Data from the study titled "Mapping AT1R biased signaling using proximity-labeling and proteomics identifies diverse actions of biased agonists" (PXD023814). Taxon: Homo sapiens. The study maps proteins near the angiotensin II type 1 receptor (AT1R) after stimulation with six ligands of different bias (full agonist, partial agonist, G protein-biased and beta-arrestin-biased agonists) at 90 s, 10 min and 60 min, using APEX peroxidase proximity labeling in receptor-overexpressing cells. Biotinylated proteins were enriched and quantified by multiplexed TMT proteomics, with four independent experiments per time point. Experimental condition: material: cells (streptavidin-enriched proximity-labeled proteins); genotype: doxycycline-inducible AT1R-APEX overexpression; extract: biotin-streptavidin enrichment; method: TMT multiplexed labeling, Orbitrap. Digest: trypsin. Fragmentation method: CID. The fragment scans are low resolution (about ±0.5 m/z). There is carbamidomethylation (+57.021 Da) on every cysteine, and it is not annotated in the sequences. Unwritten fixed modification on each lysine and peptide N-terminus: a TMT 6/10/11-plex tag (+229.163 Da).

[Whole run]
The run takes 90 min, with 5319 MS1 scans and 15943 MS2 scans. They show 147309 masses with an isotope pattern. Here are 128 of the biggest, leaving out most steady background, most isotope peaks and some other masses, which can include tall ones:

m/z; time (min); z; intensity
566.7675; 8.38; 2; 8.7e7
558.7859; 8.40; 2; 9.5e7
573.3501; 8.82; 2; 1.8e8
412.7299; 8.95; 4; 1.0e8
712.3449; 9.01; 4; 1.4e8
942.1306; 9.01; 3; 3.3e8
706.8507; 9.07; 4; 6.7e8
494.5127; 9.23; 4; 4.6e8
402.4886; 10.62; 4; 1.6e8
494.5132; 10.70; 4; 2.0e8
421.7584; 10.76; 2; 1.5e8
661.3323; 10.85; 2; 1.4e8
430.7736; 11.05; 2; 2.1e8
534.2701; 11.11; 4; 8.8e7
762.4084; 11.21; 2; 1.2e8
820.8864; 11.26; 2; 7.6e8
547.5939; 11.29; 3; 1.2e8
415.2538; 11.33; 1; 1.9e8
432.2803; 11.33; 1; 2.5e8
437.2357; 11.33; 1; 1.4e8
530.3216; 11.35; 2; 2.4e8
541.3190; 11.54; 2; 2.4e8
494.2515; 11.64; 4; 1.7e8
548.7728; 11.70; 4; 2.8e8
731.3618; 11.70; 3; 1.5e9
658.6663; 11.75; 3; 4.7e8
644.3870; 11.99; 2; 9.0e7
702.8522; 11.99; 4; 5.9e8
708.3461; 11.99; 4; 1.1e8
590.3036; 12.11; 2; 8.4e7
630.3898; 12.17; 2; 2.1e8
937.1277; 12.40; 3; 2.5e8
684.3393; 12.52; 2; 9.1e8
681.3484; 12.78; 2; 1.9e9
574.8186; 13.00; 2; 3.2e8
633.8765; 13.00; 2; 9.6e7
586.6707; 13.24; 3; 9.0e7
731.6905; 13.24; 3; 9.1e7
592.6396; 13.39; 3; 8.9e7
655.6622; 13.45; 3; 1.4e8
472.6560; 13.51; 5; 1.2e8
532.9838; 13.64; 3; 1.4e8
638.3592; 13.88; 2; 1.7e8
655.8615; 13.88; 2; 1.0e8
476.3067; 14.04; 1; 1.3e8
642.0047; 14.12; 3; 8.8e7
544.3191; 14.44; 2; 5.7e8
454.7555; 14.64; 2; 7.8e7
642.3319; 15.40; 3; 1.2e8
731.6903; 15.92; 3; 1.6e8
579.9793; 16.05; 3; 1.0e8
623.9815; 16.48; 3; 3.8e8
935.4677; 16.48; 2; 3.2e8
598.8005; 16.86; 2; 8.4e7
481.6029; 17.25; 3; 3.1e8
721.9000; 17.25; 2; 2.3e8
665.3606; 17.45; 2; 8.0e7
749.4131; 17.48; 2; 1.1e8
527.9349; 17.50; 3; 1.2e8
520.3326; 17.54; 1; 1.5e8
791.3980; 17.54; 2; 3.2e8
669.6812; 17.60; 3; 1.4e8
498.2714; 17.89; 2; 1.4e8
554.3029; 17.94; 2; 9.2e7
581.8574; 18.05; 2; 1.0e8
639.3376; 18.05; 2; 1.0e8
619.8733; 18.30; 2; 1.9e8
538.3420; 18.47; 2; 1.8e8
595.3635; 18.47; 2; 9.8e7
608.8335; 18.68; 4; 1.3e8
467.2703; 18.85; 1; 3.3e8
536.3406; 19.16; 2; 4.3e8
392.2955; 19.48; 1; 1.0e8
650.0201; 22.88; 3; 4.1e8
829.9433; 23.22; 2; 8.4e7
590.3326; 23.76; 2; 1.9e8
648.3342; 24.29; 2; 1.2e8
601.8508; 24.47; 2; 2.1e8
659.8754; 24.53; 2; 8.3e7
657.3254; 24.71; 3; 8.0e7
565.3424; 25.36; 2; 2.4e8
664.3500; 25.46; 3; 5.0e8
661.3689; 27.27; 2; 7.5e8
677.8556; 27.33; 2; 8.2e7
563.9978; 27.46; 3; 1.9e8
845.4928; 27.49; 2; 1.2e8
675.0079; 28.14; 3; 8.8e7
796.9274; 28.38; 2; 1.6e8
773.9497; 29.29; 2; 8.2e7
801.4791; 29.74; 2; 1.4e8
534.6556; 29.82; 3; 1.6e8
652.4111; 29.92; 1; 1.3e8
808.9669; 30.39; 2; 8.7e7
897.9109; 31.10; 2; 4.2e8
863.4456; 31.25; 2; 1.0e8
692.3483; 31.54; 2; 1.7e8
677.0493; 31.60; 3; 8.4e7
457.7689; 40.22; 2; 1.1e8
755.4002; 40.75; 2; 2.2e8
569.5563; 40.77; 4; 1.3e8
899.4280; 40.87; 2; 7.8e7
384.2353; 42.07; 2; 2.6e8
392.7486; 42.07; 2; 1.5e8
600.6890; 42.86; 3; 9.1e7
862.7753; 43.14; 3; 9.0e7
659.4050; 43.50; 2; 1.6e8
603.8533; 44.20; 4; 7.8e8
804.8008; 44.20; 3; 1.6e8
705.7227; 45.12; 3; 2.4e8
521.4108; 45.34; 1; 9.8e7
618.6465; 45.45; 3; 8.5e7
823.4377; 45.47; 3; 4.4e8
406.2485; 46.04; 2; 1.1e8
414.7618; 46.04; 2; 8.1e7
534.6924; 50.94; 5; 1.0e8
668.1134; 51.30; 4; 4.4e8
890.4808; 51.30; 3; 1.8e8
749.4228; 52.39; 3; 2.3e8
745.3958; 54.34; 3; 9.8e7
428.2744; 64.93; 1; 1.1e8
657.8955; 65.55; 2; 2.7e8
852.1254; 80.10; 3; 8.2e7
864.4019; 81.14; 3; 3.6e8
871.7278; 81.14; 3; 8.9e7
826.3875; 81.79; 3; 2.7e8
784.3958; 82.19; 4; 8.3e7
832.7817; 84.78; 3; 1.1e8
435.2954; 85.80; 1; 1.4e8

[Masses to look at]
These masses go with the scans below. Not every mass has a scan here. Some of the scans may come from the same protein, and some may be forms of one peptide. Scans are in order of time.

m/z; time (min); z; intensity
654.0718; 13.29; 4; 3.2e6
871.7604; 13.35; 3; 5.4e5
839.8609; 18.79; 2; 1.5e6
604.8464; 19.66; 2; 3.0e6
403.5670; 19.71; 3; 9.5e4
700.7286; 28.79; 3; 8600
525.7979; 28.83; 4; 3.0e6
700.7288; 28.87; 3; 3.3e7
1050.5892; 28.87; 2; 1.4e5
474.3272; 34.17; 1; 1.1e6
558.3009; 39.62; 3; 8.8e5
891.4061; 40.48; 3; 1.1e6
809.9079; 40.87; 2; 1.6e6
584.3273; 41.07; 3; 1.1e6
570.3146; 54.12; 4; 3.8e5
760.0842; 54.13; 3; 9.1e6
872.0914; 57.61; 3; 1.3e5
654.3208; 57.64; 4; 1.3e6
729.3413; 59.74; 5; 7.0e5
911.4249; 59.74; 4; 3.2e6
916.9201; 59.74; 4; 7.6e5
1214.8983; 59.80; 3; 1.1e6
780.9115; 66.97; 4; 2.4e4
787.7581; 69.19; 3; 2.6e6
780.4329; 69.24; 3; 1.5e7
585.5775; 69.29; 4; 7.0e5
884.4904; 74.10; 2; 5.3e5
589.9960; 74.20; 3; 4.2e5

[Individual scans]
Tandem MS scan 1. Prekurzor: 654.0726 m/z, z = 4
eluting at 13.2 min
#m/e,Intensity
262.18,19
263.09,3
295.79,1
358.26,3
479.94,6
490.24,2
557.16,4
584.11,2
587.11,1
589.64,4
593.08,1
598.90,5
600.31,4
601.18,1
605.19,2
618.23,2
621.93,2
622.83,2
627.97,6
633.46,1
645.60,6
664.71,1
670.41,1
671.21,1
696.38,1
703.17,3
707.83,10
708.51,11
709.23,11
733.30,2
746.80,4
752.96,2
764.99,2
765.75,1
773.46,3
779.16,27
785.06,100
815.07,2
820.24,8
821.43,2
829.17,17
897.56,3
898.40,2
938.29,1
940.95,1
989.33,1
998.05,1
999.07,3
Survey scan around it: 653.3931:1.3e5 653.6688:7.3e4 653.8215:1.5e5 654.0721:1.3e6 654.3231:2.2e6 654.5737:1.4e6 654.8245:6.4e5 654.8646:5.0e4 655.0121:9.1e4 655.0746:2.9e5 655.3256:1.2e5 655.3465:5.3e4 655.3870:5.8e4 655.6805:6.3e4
Assignment: QPYPSRPPFDNQHSQDLDSR [0.99]
Protein: Tight junction protein 1 (TJP1, Q07157)
Fragment matches: b18^3 = 785.06; y2 = 262.18; b12^2 = 829.17; b10^2 = 707.83; y7 = 820.24; b1 = 358.26; y6 = 733.30; y4 = 490.24; b3 = 618.23; b11^2 = 764.99; y5 = 605.19; y7 iso1 = 821.43

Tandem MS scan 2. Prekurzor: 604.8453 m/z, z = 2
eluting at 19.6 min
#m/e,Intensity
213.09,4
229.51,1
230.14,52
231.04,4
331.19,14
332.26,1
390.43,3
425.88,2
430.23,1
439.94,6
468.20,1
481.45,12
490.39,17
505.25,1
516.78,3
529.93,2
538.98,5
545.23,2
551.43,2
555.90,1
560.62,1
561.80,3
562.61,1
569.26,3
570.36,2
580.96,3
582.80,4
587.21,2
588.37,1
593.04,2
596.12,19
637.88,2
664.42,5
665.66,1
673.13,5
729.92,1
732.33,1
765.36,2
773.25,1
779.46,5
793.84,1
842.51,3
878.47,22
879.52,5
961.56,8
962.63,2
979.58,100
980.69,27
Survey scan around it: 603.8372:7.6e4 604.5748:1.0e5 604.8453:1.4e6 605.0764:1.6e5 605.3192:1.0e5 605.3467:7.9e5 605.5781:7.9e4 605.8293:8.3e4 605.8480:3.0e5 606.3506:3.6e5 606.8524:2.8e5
Assignment: HALLDVTPN [0.99]
Protein: Tight junction protein 1 (TJP1, Q07157)
Fragment matches: b7 = 979.58; y2 = 230.14; b7 iso1 = 980.69; b6 = 878.47; precursor-18^2 = 596.12; b7^2 = 490.39; y3 = 331.19; b7-18^2 = 481.45; b7-18 = 961.56; b4 = 664.42; b5 = 779.46; b6 iso1 = 879.52; y2-17 = 213.09; y8 = 842.51; b7-18 iso1 = 962.63; y5 = 545.23; b3 = 551.43

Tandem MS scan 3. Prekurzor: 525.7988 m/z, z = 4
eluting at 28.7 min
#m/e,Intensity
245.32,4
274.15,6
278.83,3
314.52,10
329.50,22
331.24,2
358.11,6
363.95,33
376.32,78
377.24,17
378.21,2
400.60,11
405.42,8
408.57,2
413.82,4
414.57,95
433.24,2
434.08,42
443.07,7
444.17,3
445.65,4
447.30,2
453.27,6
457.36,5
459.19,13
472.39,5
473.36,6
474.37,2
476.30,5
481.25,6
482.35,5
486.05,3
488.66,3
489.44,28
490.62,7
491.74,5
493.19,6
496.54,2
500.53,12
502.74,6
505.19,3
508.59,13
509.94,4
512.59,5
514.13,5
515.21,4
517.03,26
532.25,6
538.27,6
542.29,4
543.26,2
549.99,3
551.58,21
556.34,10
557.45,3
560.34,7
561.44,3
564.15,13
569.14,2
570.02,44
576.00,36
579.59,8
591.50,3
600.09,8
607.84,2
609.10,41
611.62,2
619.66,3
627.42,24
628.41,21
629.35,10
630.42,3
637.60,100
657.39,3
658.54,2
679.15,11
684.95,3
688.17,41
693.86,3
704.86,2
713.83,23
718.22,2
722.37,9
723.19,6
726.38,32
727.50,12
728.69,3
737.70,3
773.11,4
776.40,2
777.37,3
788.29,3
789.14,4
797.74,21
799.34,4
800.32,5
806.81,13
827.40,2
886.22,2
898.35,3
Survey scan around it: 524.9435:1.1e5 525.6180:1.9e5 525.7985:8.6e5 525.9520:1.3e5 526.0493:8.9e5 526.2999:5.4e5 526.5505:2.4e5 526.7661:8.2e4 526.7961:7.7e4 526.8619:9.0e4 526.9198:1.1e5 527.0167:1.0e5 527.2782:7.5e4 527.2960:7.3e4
Assignment: QVVAVTGDGTNDGPALK [0.99]
Protein: Plasma membrane calcium-transporting ATPase 1 (ATP2B1, P20020) (or a close relative)
Fragment matches: y11^2 = 637.60; y1 = 376.32; y12^2 = 688.17; y10^2 = 609.10; b5^2 = 363.95; b5 = 726.38; y2 = 489.44; b4 = 627.42; y4^2 = 329.50; y9^2 = 551.58; y1 iso1 = 377.24; b15^2 = 806.81; b5 iso1 = 727.50; b8^2 = 500.53; b3 = 556.34; b13^2 = 722.37; y3 = 560.34; y2 iso1 = 490.62; b2 = 457.36; y4 = 657.39; b3 iso1 = 557.45; y3 iso1 = 561.44; y4 iso1 = 658.54

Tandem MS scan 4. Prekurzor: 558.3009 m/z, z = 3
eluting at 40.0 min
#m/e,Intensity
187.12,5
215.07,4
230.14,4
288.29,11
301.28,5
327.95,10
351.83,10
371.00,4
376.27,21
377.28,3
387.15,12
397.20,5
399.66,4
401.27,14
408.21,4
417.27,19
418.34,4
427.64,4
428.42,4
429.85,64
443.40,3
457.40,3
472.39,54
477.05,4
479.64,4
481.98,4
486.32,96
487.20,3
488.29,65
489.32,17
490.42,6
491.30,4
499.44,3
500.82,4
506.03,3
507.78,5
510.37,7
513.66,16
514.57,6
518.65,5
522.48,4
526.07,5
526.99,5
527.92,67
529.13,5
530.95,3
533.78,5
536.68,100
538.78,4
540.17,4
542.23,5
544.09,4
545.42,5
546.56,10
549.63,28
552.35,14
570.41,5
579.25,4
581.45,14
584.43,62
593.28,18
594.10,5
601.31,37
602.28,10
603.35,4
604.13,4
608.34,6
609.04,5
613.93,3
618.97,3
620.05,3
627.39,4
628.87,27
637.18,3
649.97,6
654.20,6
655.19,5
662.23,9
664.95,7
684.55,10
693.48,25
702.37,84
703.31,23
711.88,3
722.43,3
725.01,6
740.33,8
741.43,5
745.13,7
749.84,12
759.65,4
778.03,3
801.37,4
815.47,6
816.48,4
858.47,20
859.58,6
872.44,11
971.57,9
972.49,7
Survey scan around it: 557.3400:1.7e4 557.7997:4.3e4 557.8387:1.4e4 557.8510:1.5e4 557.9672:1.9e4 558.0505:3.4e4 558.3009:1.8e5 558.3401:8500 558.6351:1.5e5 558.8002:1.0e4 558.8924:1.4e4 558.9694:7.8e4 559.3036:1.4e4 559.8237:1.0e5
Assignment: HDGDFGITLAELR [0.99]
Protein: Plasma membrane calcium-transporting ATPase 1 (ATP2B1, P20020)
Fragment matches: b8^2 = 536.68; b7^2 = 486.32; y6 = 702.37; b8-18^2 = 527.92; y4 = 488.29; b6^2 = 429.85; b9-18^2 or y5-17 = 584.43; y5 = 601.31; b10^2 = 628.87; b11^2 = 693.48; y6 iso1 = 703.31; b6 = 858.47; y3 = 417.27; b9^2 = 593.28; y4 iso1 = 489.32; precursor-18^3 = 552.35; b5^2 = 401.27; b12^2 = 749.84; y2 = 288.29; y8 = 872.44; y5 iso1 = 602.28; b4^2 = 327.95; y6^2 = 351.83; b7 = 971.57; b7 iso1 = 972.49; y7 = 815.47; b6 iso1 = 859.58; b5 = 801.37; y3 iso1 = 418.34; y7 iso1 = 816.48

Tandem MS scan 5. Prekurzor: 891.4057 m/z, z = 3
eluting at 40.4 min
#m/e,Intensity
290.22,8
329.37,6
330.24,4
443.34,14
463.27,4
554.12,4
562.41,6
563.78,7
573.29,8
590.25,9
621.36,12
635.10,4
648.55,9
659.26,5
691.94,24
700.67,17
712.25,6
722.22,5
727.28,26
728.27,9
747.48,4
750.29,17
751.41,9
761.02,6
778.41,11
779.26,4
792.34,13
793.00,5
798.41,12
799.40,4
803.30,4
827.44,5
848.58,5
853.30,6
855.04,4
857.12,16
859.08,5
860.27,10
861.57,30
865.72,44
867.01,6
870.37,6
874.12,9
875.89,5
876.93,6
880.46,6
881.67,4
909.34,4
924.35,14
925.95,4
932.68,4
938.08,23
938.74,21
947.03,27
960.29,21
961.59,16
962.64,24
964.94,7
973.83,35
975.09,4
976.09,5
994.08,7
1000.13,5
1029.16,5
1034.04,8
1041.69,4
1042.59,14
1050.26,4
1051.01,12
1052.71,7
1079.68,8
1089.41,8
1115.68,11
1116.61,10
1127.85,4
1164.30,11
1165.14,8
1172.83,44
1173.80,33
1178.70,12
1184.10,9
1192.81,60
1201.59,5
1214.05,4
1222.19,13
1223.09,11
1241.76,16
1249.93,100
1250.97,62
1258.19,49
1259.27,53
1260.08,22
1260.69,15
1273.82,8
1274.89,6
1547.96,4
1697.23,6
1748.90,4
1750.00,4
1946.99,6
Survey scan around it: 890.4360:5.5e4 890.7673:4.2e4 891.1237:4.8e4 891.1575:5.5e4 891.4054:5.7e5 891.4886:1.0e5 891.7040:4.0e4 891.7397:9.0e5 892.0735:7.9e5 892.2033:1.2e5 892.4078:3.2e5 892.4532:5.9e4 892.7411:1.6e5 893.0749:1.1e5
Assignment: unidentified

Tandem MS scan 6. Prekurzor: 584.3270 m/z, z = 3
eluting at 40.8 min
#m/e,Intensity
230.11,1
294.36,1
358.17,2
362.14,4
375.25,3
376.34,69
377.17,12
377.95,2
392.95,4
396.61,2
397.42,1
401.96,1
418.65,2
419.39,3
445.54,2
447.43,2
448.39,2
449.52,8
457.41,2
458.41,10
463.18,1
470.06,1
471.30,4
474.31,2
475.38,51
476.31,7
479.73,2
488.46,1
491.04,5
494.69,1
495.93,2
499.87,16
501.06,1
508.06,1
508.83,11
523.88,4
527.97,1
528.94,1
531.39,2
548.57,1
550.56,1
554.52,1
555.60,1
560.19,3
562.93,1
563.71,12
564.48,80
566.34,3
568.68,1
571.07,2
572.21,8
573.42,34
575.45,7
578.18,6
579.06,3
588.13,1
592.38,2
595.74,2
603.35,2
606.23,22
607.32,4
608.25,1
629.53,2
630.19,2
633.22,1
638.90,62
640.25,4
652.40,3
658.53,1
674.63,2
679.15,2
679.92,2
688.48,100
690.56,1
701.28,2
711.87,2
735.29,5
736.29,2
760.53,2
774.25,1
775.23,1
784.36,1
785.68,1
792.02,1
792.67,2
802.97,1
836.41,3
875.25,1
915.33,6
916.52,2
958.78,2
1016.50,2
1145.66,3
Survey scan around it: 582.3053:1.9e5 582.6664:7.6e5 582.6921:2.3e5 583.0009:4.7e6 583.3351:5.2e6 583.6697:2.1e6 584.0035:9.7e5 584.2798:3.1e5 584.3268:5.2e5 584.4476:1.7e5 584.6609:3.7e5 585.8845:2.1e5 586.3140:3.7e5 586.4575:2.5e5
Assignment: VDQETLTEMVK [0.99]
Protein: LanC-like protein 2 (LANCL2, Q9NS86)
Fragment matches: b10^2 = 688.48; b8-18^2 = 564.48; y1 = 376.34; b9^2 = 638.90; y2 or y6^2 = 475.38; b8^2 = 573.42; y3 = 606.23; b7-18^2 = 499.87; y1 iso1 = 377.17; b7^2 = 508.83; b6^2 = 458.41; b3 = 572.21; b6 = 915.33; y4 = 735.29; y3 iso1 = 607.32; y5 = 836.41; b8 = 1145.66; y5^2 = 418.65; y4 iso1 = 736.29; y10^2 = 711.87; b6 iso1 = 916.52

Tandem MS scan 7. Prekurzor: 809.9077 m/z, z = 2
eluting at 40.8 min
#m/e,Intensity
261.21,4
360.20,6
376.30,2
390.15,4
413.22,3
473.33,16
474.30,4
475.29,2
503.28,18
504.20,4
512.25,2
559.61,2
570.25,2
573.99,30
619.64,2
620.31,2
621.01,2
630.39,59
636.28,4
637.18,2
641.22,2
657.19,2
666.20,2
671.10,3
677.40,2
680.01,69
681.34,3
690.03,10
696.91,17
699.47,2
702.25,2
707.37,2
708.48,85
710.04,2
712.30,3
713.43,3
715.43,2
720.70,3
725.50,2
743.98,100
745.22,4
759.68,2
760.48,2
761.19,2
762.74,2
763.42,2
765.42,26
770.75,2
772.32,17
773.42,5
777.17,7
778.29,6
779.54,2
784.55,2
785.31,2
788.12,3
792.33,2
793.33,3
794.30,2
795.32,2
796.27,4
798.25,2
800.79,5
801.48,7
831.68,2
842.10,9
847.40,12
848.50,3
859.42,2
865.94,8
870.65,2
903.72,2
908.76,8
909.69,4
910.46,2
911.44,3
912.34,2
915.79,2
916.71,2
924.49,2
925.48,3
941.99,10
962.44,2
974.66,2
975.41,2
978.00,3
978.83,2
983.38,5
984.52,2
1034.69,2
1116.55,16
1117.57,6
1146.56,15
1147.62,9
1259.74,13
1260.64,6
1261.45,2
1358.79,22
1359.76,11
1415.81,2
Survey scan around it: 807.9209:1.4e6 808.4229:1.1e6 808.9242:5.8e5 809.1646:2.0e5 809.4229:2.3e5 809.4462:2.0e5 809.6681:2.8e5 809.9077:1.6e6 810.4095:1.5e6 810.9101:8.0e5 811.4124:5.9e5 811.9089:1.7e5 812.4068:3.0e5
Assignment: CLPGDPNYLVGAN [0.99]
Protein: Tight junction protein 1 (TJP1, Q07157)
Fragment matches: b10 = 1358.79; b2 = 503.28; b5 = 772.32; y11 = 1116.55; y5 = 473.33; b8 = 1146.56; b9 = 1259.74; y8 = 847.40; b10 iso1 = 1359.76; b8 iso1 = 1147.62; y4 = 360.20; b9 iso1 = 1260.64; y11 iso1 = 1117.57; b7 = 983.38; b5 iso1 = 773.42; b1 = 390.15; y5 iso1 = 474.30; y3 = 261.21; y6 = 636.28; b2 iso1 = 504.20; y8 iso1 = 848.50; b11 = 1415.81; y6 iso1 = 637.18; b7 iso1 = 984.52

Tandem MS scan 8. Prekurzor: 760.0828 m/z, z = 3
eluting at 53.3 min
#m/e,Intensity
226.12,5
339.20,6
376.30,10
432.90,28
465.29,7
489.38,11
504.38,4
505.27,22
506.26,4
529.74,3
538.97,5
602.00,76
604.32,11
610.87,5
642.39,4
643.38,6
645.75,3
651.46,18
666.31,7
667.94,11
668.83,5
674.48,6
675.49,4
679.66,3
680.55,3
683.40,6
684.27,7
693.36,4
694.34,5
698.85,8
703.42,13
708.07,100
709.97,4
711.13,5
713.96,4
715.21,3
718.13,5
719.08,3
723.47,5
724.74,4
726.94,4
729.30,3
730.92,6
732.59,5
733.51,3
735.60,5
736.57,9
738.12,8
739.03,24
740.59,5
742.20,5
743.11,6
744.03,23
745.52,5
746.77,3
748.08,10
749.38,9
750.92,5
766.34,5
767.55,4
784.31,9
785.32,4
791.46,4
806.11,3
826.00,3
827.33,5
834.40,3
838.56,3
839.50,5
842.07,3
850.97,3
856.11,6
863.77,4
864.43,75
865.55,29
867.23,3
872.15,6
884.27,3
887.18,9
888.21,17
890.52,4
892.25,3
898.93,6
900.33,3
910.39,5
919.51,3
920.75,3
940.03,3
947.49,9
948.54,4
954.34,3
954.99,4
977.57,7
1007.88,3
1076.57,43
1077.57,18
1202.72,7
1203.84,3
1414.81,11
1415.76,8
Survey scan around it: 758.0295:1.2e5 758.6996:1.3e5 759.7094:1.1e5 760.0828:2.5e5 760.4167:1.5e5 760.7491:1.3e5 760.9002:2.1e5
Assignment: EPNLTYEPQLPYVEK [0.99]
Protein: Tight junction protein 1 (TJP1, Q07157)
Fragment matches: b10^2 = 708.07; y8^2 = 602.00; y5 = 864.43; b7 = 1076.57; y5 iso1 = 865.55; y5^2 = 432.90; y10-18^2 = 739.03; y2 = 505.27; b7 iso1 = 1077.57; b9^2 = 651.46; y6^2 = 489.38; y3 = 604.32; b10 = 1414.81; y10^2 = 748.08; y1 = 376.30; y4-18 = 749.38; b5 = 784.31; b6 = 947.49; b10 iso1 = 1415.76; y6 = 977.57; y8 = 1202.72; b4 = 683.40; b5 iso1 = 785.32; b6 iso1 = 948.54; y2 iso1 = 506.26; y8 iso1 = 1203.84

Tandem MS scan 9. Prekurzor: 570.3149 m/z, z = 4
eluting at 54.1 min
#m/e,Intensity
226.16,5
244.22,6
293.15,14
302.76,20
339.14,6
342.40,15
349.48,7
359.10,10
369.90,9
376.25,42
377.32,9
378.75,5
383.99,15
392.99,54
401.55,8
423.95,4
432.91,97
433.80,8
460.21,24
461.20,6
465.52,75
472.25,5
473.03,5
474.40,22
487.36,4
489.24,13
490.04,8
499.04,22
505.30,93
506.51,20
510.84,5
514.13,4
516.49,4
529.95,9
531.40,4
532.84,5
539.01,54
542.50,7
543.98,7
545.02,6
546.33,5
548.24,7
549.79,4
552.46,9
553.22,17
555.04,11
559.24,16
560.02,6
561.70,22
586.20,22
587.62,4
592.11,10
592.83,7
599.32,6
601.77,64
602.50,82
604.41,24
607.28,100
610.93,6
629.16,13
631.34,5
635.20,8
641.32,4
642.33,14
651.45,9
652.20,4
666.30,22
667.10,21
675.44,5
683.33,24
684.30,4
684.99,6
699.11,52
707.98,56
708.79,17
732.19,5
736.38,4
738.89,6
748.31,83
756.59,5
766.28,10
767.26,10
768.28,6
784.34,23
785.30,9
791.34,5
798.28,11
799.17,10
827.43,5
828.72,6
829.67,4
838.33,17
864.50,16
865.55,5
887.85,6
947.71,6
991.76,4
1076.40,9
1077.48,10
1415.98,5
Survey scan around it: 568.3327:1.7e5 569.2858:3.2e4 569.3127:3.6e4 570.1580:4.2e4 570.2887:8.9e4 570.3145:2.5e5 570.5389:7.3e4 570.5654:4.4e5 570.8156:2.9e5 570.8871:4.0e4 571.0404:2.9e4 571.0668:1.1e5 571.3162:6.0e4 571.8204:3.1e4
The same neutral mass as scan 8, in a different charge state. The peaks in common include that scan's y1, y2, y3, y5, y5^2, y6^2, y8^2 and y10^2.
Assignment: EPNLTYEPQLPYVEK [0.99]
Protein: Tight junction protein 1 (TJP1, Q07157)
Fragment matches: y5^2 = 432.91; y2 = 505.30; y10^2 = 748.31; y8^2 = 601.77; b10^2 = 707.98; b7^2 = 539.01; b5^2 = 392.99; b10-18^2 = 699.11; y1 = 376.25; b4 = 683.33; y3 = 604.41; b5 = 784.34; b6^2 = 474.40; y9^2 or b4-17 = 666.30; y3^2 = 302.76; b3-17 or y7^2 = 553.22; b12^2 = 838.33; y5 = 864.50; b9-18^2 = 642.33; y6^2 = 489.24; y11^2 = 798.28; b1 = 359.10; b7 = 1076.40; b5 iso1 = 785.30; y1 iso1 = 377.32; b9^2 = 651.45; b7-18^2 = 529.95; y8-18^2 = 592.83; y10-18^2 = 738.89; y5 iso1 = 865.55; y2-18 = 487.36; b4 iso1 = 684.30

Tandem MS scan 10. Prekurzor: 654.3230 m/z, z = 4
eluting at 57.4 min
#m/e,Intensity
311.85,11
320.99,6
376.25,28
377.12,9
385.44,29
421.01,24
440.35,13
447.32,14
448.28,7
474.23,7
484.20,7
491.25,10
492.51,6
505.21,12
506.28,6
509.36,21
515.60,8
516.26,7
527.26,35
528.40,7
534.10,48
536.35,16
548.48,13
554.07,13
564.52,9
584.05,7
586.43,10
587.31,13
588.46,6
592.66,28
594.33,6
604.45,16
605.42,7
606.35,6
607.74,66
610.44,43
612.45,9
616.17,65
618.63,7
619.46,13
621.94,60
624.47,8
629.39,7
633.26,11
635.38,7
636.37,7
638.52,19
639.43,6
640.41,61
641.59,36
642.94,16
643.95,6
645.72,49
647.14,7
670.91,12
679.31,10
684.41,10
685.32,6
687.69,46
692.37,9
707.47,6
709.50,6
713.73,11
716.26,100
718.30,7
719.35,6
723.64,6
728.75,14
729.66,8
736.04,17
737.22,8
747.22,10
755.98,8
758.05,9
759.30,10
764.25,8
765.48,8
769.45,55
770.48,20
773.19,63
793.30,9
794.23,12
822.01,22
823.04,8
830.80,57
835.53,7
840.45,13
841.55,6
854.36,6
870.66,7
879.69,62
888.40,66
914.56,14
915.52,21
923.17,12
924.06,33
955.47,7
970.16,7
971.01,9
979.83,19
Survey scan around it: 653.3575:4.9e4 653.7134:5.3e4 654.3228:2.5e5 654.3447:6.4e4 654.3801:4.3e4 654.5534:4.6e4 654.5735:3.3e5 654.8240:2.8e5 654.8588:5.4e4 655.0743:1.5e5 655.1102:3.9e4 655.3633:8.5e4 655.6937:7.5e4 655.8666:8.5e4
Assignment: PLSIEADDNGCFPLDGHVLCR [0.99]
Protein: Zyxin (ZYX, Q15942)
Fragment matches: y12^2 = 716.26; y10^2 = 607.74; y16^3 = 616.17; y13^2 = 773.19; b4 = 640.41; y14^2 = 830.80; b5 = 769.45; y11^2 = 687.69; b3 = 527.26; b3-18 = 509.36; b5 iso1 = 770.48; b6 = 840.45; b2 = 440.35; y5 = 684.41; b10-18^2 or a4 = 612.45; b3 iso1 = 528.40; b7 = 955.47; b6 iso1 = 841.55

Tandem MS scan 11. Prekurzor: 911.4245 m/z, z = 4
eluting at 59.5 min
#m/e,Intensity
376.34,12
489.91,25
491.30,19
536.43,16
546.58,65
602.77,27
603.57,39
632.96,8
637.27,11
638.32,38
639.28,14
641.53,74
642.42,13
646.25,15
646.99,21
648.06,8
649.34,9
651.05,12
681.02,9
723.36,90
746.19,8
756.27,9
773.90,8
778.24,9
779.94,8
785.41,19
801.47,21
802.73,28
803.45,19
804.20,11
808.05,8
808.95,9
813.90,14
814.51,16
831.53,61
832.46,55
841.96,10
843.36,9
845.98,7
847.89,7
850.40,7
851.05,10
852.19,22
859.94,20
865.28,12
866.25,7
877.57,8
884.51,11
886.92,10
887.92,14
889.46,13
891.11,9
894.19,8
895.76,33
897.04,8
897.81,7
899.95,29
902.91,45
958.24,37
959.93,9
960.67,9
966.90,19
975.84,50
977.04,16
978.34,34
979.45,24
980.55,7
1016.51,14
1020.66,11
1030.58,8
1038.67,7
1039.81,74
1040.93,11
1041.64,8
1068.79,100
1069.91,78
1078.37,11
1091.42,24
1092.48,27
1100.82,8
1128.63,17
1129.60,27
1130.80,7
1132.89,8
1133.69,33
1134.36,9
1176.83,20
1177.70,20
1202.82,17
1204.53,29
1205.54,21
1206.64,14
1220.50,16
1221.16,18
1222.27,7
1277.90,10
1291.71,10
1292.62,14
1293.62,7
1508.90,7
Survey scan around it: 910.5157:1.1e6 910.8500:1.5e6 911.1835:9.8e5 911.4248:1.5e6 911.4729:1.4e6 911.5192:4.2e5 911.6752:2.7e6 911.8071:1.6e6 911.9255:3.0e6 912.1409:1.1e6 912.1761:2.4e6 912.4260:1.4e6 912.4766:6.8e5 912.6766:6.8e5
Assignment: CEECGLLLSSEGECQGCYPLDGHILCK [0.99]
Protein: Thyroid receptor-interacting protein 6 (TRIP6, Q15654)
Fragment matches: y16^2 = 1068.79; y9^2 = 641.53; y15^2 = 1039.81; y12^2 = 831.53; y14^2 = 975.84; b6 = 978.34; y13^2 = 895.76; b8 = 1204.53; b6 iso1 = 979.45; b7 = 1091.42; b8 iso1 = 1205.54; y18^2 = 1176.83; b19-18^2 = 1221.16; y2 or y7^2 = 536.43; y19^3 = 813.90; b5 = 865.28; y1 = 376.34; b9 = 1291.71; y3 = 649.34; y17^2 = 1132.89; b5 iso1 = 866.25

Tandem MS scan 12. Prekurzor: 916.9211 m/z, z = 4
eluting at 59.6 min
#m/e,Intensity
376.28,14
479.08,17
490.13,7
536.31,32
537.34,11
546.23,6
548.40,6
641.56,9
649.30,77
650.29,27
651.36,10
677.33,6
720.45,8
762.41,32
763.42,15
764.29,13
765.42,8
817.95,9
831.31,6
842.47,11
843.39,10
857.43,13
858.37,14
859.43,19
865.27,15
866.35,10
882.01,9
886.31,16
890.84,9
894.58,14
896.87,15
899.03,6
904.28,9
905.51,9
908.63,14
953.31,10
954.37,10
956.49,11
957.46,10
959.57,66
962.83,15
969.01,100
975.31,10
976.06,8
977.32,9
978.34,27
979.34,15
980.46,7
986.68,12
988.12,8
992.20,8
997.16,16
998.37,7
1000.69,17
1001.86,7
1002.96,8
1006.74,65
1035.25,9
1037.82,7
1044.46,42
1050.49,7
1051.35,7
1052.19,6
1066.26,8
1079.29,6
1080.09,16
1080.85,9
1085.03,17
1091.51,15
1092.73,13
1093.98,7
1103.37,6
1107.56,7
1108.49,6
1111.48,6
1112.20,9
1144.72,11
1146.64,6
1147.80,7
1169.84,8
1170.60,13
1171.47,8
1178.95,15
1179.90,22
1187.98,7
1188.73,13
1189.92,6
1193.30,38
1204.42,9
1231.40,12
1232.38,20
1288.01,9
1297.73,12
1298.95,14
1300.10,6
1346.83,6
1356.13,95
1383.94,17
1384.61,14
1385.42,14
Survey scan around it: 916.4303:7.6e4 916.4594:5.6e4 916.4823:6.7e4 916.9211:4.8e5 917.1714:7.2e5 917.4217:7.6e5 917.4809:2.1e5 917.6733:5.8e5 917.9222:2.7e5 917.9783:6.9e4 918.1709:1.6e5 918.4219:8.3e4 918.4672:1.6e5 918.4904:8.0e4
Assignment: no peptide assigned

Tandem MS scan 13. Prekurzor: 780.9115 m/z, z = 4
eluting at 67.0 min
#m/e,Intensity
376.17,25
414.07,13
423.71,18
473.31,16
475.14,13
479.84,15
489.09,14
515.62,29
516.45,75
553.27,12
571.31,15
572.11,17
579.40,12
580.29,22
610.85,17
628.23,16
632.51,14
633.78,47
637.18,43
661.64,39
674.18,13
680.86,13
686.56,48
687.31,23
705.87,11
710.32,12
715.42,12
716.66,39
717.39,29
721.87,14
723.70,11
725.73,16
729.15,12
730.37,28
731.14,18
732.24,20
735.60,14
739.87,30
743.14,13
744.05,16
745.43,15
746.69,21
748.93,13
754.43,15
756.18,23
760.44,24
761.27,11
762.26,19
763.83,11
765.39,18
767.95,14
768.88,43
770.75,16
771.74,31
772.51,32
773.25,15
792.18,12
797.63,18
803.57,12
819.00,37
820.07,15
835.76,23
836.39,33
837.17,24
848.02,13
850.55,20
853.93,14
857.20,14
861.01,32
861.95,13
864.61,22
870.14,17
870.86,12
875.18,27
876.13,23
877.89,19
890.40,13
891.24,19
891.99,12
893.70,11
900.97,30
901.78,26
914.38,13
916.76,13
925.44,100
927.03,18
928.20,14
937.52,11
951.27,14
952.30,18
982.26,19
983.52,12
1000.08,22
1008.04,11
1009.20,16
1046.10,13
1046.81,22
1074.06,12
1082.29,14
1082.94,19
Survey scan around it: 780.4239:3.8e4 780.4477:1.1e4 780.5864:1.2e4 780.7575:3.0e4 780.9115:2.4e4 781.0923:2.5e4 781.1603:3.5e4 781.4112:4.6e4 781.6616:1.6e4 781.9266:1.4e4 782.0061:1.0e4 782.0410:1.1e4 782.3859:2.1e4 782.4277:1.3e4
Assignment: TGIDNPMFDTEEGIVLESPHYAVK [0.90]
Protein: Protein PALS1 (PALS1, Q8N3R9)
Fragment matches: b15^2 or y6-18 = 925.44; y10^2 = 686.56; y9^2 = 637.18; b13^2 = 819.00; y13^2 = 836.39; y12^2 = 771.74; b5 = 730.37; y1 = 376.17; a3 = 473.31; y15^2 = 951.27; y17^2 = 1082.29; b17^2 = 1046.10

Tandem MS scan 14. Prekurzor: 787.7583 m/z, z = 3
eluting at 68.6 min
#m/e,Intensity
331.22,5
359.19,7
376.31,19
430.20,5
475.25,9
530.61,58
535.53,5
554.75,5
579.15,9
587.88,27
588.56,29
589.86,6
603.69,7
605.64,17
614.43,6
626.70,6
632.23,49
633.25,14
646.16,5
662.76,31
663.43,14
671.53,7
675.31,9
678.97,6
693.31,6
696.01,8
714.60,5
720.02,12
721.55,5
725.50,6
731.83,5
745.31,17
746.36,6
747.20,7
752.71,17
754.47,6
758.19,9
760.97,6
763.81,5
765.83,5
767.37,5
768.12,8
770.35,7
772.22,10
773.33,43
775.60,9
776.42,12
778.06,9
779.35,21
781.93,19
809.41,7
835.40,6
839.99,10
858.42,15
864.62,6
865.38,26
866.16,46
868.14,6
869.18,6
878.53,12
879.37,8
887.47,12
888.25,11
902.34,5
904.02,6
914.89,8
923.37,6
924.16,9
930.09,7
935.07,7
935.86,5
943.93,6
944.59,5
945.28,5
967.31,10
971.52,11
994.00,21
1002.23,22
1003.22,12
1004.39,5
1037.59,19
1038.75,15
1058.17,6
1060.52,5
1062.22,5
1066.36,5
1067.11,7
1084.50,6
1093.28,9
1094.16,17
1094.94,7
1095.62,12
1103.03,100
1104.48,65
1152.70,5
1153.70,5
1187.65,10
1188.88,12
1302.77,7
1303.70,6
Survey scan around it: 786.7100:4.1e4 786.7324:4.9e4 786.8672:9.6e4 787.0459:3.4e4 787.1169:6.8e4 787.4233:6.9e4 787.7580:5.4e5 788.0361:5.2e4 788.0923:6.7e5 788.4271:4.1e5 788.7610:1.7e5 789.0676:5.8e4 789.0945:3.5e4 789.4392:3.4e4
Assignment: unknown

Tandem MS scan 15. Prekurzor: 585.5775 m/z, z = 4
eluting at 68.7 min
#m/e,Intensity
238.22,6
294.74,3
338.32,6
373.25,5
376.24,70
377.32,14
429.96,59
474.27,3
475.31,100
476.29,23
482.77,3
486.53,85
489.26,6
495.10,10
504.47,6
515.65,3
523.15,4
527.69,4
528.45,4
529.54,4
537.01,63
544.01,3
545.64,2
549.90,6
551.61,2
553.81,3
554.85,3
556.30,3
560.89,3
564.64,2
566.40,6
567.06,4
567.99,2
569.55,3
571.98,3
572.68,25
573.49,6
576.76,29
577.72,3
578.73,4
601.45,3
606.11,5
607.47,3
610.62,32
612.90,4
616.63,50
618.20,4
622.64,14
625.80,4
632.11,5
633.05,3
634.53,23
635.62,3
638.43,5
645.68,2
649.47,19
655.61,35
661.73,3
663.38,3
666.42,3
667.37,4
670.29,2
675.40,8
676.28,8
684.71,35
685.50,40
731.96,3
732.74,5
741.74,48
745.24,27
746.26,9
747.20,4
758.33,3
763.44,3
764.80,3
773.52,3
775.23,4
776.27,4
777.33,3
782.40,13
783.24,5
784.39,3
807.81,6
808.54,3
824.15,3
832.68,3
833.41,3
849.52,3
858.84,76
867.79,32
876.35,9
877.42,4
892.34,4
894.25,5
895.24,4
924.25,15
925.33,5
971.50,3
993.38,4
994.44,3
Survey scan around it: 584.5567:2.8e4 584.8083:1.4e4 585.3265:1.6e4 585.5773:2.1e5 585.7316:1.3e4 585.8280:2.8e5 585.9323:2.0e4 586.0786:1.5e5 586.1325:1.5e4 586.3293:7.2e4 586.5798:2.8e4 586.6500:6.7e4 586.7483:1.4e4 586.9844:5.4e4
Assignment: EASDIILTDDNFTSIVK [0.90]
Protein: Plasma membrane calcium-transporting ATPase 1 (ATP2B1, P20020) (or a close relative)
Fragment matches: y2 = 475.31; y1 = 376.24; b8^2 = 537.01; b6^2 or b2 = 429.96; y11^2 = 741.74; y10^2 = 684.71; y8^2 = 576.76; b5 = 745.24; y2 iso1 = 476.29; y9^2 = 634.53; b15-18^2 = 924.25; y1 iso1 = 377.32; b12^2 = 782.40; b5 iso1 = 746.26; b14^2 = 876.35; y4 = 675.40; b7 = 971.50

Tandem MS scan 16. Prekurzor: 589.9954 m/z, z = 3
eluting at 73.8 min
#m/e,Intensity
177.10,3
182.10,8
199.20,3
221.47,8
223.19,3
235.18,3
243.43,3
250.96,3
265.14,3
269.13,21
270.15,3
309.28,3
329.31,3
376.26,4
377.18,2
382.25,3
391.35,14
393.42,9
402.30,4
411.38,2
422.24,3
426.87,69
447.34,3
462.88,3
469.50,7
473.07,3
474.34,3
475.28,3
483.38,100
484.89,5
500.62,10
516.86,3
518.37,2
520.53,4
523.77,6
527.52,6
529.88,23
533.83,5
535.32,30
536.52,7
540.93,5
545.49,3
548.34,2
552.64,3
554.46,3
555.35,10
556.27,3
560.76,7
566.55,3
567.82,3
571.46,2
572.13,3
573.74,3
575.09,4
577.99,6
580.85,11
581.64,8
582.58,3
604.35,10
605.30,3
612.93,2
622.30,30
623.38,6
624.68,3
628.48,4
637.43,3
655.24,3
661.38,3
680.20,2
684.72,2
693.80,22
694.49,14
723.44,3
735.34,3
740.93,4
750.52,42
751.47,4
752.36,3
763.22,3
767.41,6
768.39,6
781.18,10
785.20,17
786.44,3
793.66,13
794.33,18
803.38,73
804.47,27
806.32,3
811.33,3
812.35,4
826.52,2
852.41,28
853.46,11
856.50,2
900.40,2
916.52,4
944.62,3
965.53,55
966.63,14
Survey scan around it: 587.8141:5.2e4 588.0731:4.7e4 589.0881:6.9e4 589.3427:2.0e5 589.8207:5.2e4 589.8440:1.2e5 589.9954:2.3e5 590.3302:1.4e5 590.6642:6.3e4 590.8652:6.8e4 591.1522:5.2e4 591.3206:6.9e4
Assignment: VPEPEAIPPNILSY [0.99]
Protein: Plasma membrane calcium-transporting ATPase 1 (ATP2B1, P20020)
Fragment matches: b7^2 = 483.38; y7 = 803.38; b6^2 = 426.87; b7 = 965.53; b12^2 = 750.52; b6 = 852.41; y7 iso1 = 804.47; b11^2 = 693.80; y2 = 269.13; b13^2 = 794.33; b13-18^2 = 785.20; b5^2 = 391.35; b7 iso1 = 966.63; b6 iso1 = 853.46; b3 = 555.35; y1 = 182.10; y8 = 916.52; b1 = 329.31; y3 = 382.25; b3 iso1 = 556.27

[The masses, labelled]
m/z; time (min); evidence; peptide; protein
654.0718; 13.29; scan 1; QPYPSRPPFDNQHSQDLDSR; TJP1
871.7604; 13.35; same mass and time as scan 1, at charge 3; QPYPSRPPFDNQHSQDLDSR; TJP1
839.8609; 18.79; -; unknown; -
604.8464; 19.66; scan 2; HALLDVTPN; TJP1
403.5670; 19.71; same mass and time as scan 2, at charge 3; HALLDVTPN; TJP1
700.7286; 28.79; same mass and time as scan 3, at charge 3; QVVAVTGDGTNDGPALK; ATP2B1 (or a close relative)
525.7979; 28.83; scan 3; QVVAVTGDGTNDGPALK; ATP2B1 (or a close relative)
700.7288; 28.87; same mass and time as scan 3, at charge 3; QVVAVTGDGTNDGPALK; ATP2B1 (or a close relative)
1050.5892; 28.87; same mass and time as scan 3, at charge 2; QVVAVTGDGTNDGPALK; ATP2B1 (or a close relative)
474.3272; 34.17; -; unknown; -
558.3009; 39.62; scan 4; HDGDFGITLAELR; ATP2B1
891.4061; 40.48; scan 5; unknown; -
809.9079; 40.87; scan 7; CLPGDPNYLVGAN; TJP1
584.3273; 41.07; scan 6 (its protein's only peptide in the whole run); VDQETLTEMVK; LANCL2 (rests on one peptide)
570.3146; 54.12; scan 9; EPNLTYEPQLPYVEK; TJP1
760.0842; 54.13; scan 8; EPNLTYEPQLPYVEK; TJP1
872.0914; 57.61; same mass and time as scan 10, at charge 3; PLSIEADDNGCFPLDGHVLCR; ZYX
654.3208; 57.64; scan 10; PLSIEADDNGCFPLDGHVLCR; ZYX
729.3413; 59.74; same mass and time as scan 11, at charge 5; CEECGLLLSSEGECQGCYPLDGHILCK; TRIP6
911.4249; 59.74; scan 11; CEECGLLLSSEGECQGCYPLDGHILCK; TRIP6
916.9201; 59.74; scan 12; unknown; -
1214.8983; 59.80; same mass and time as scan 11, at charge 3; CEECGLLLSSEGECQGCYPLDGHILCK; TRIP6
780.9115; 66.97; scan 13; TGIDNPMFDTEEGIVLESPHYAVK; PALS1
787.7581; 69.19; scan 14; unknown; -
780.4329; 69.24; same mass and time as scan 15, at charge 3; EASDIILTDDNFTSIVK; ATP2B1 (or a close relative)
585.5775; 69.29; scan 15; EASDIILTDDNFTSIVK; ATP2B1 (or a close relative)
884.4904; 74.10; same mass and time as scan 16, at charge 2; VPEPEAIPPNILSY; ATP2B1
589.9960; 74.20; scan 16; VPEPEAIPPNILSY; ATP2B1

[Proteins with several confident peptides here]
- Scans 1, 2, 7, 8 and 9: 4 peptides of Tight junction protein 1 (TJP1, Q07157). These scans cover residues 703-711, 1034-1048, 1098-1117 and 1727-1739 of its 1748 residues.
- Scans 3, 4, 15 and 16: 4 peptides of Plasma membrane calcium-transporting ATPase 1 (ATP2B1, P20020). These scans cover residues 23-35, 500-513, 790-806 and 824-840 of its 1220 residues. 2 of the peptides could also come from a close relative.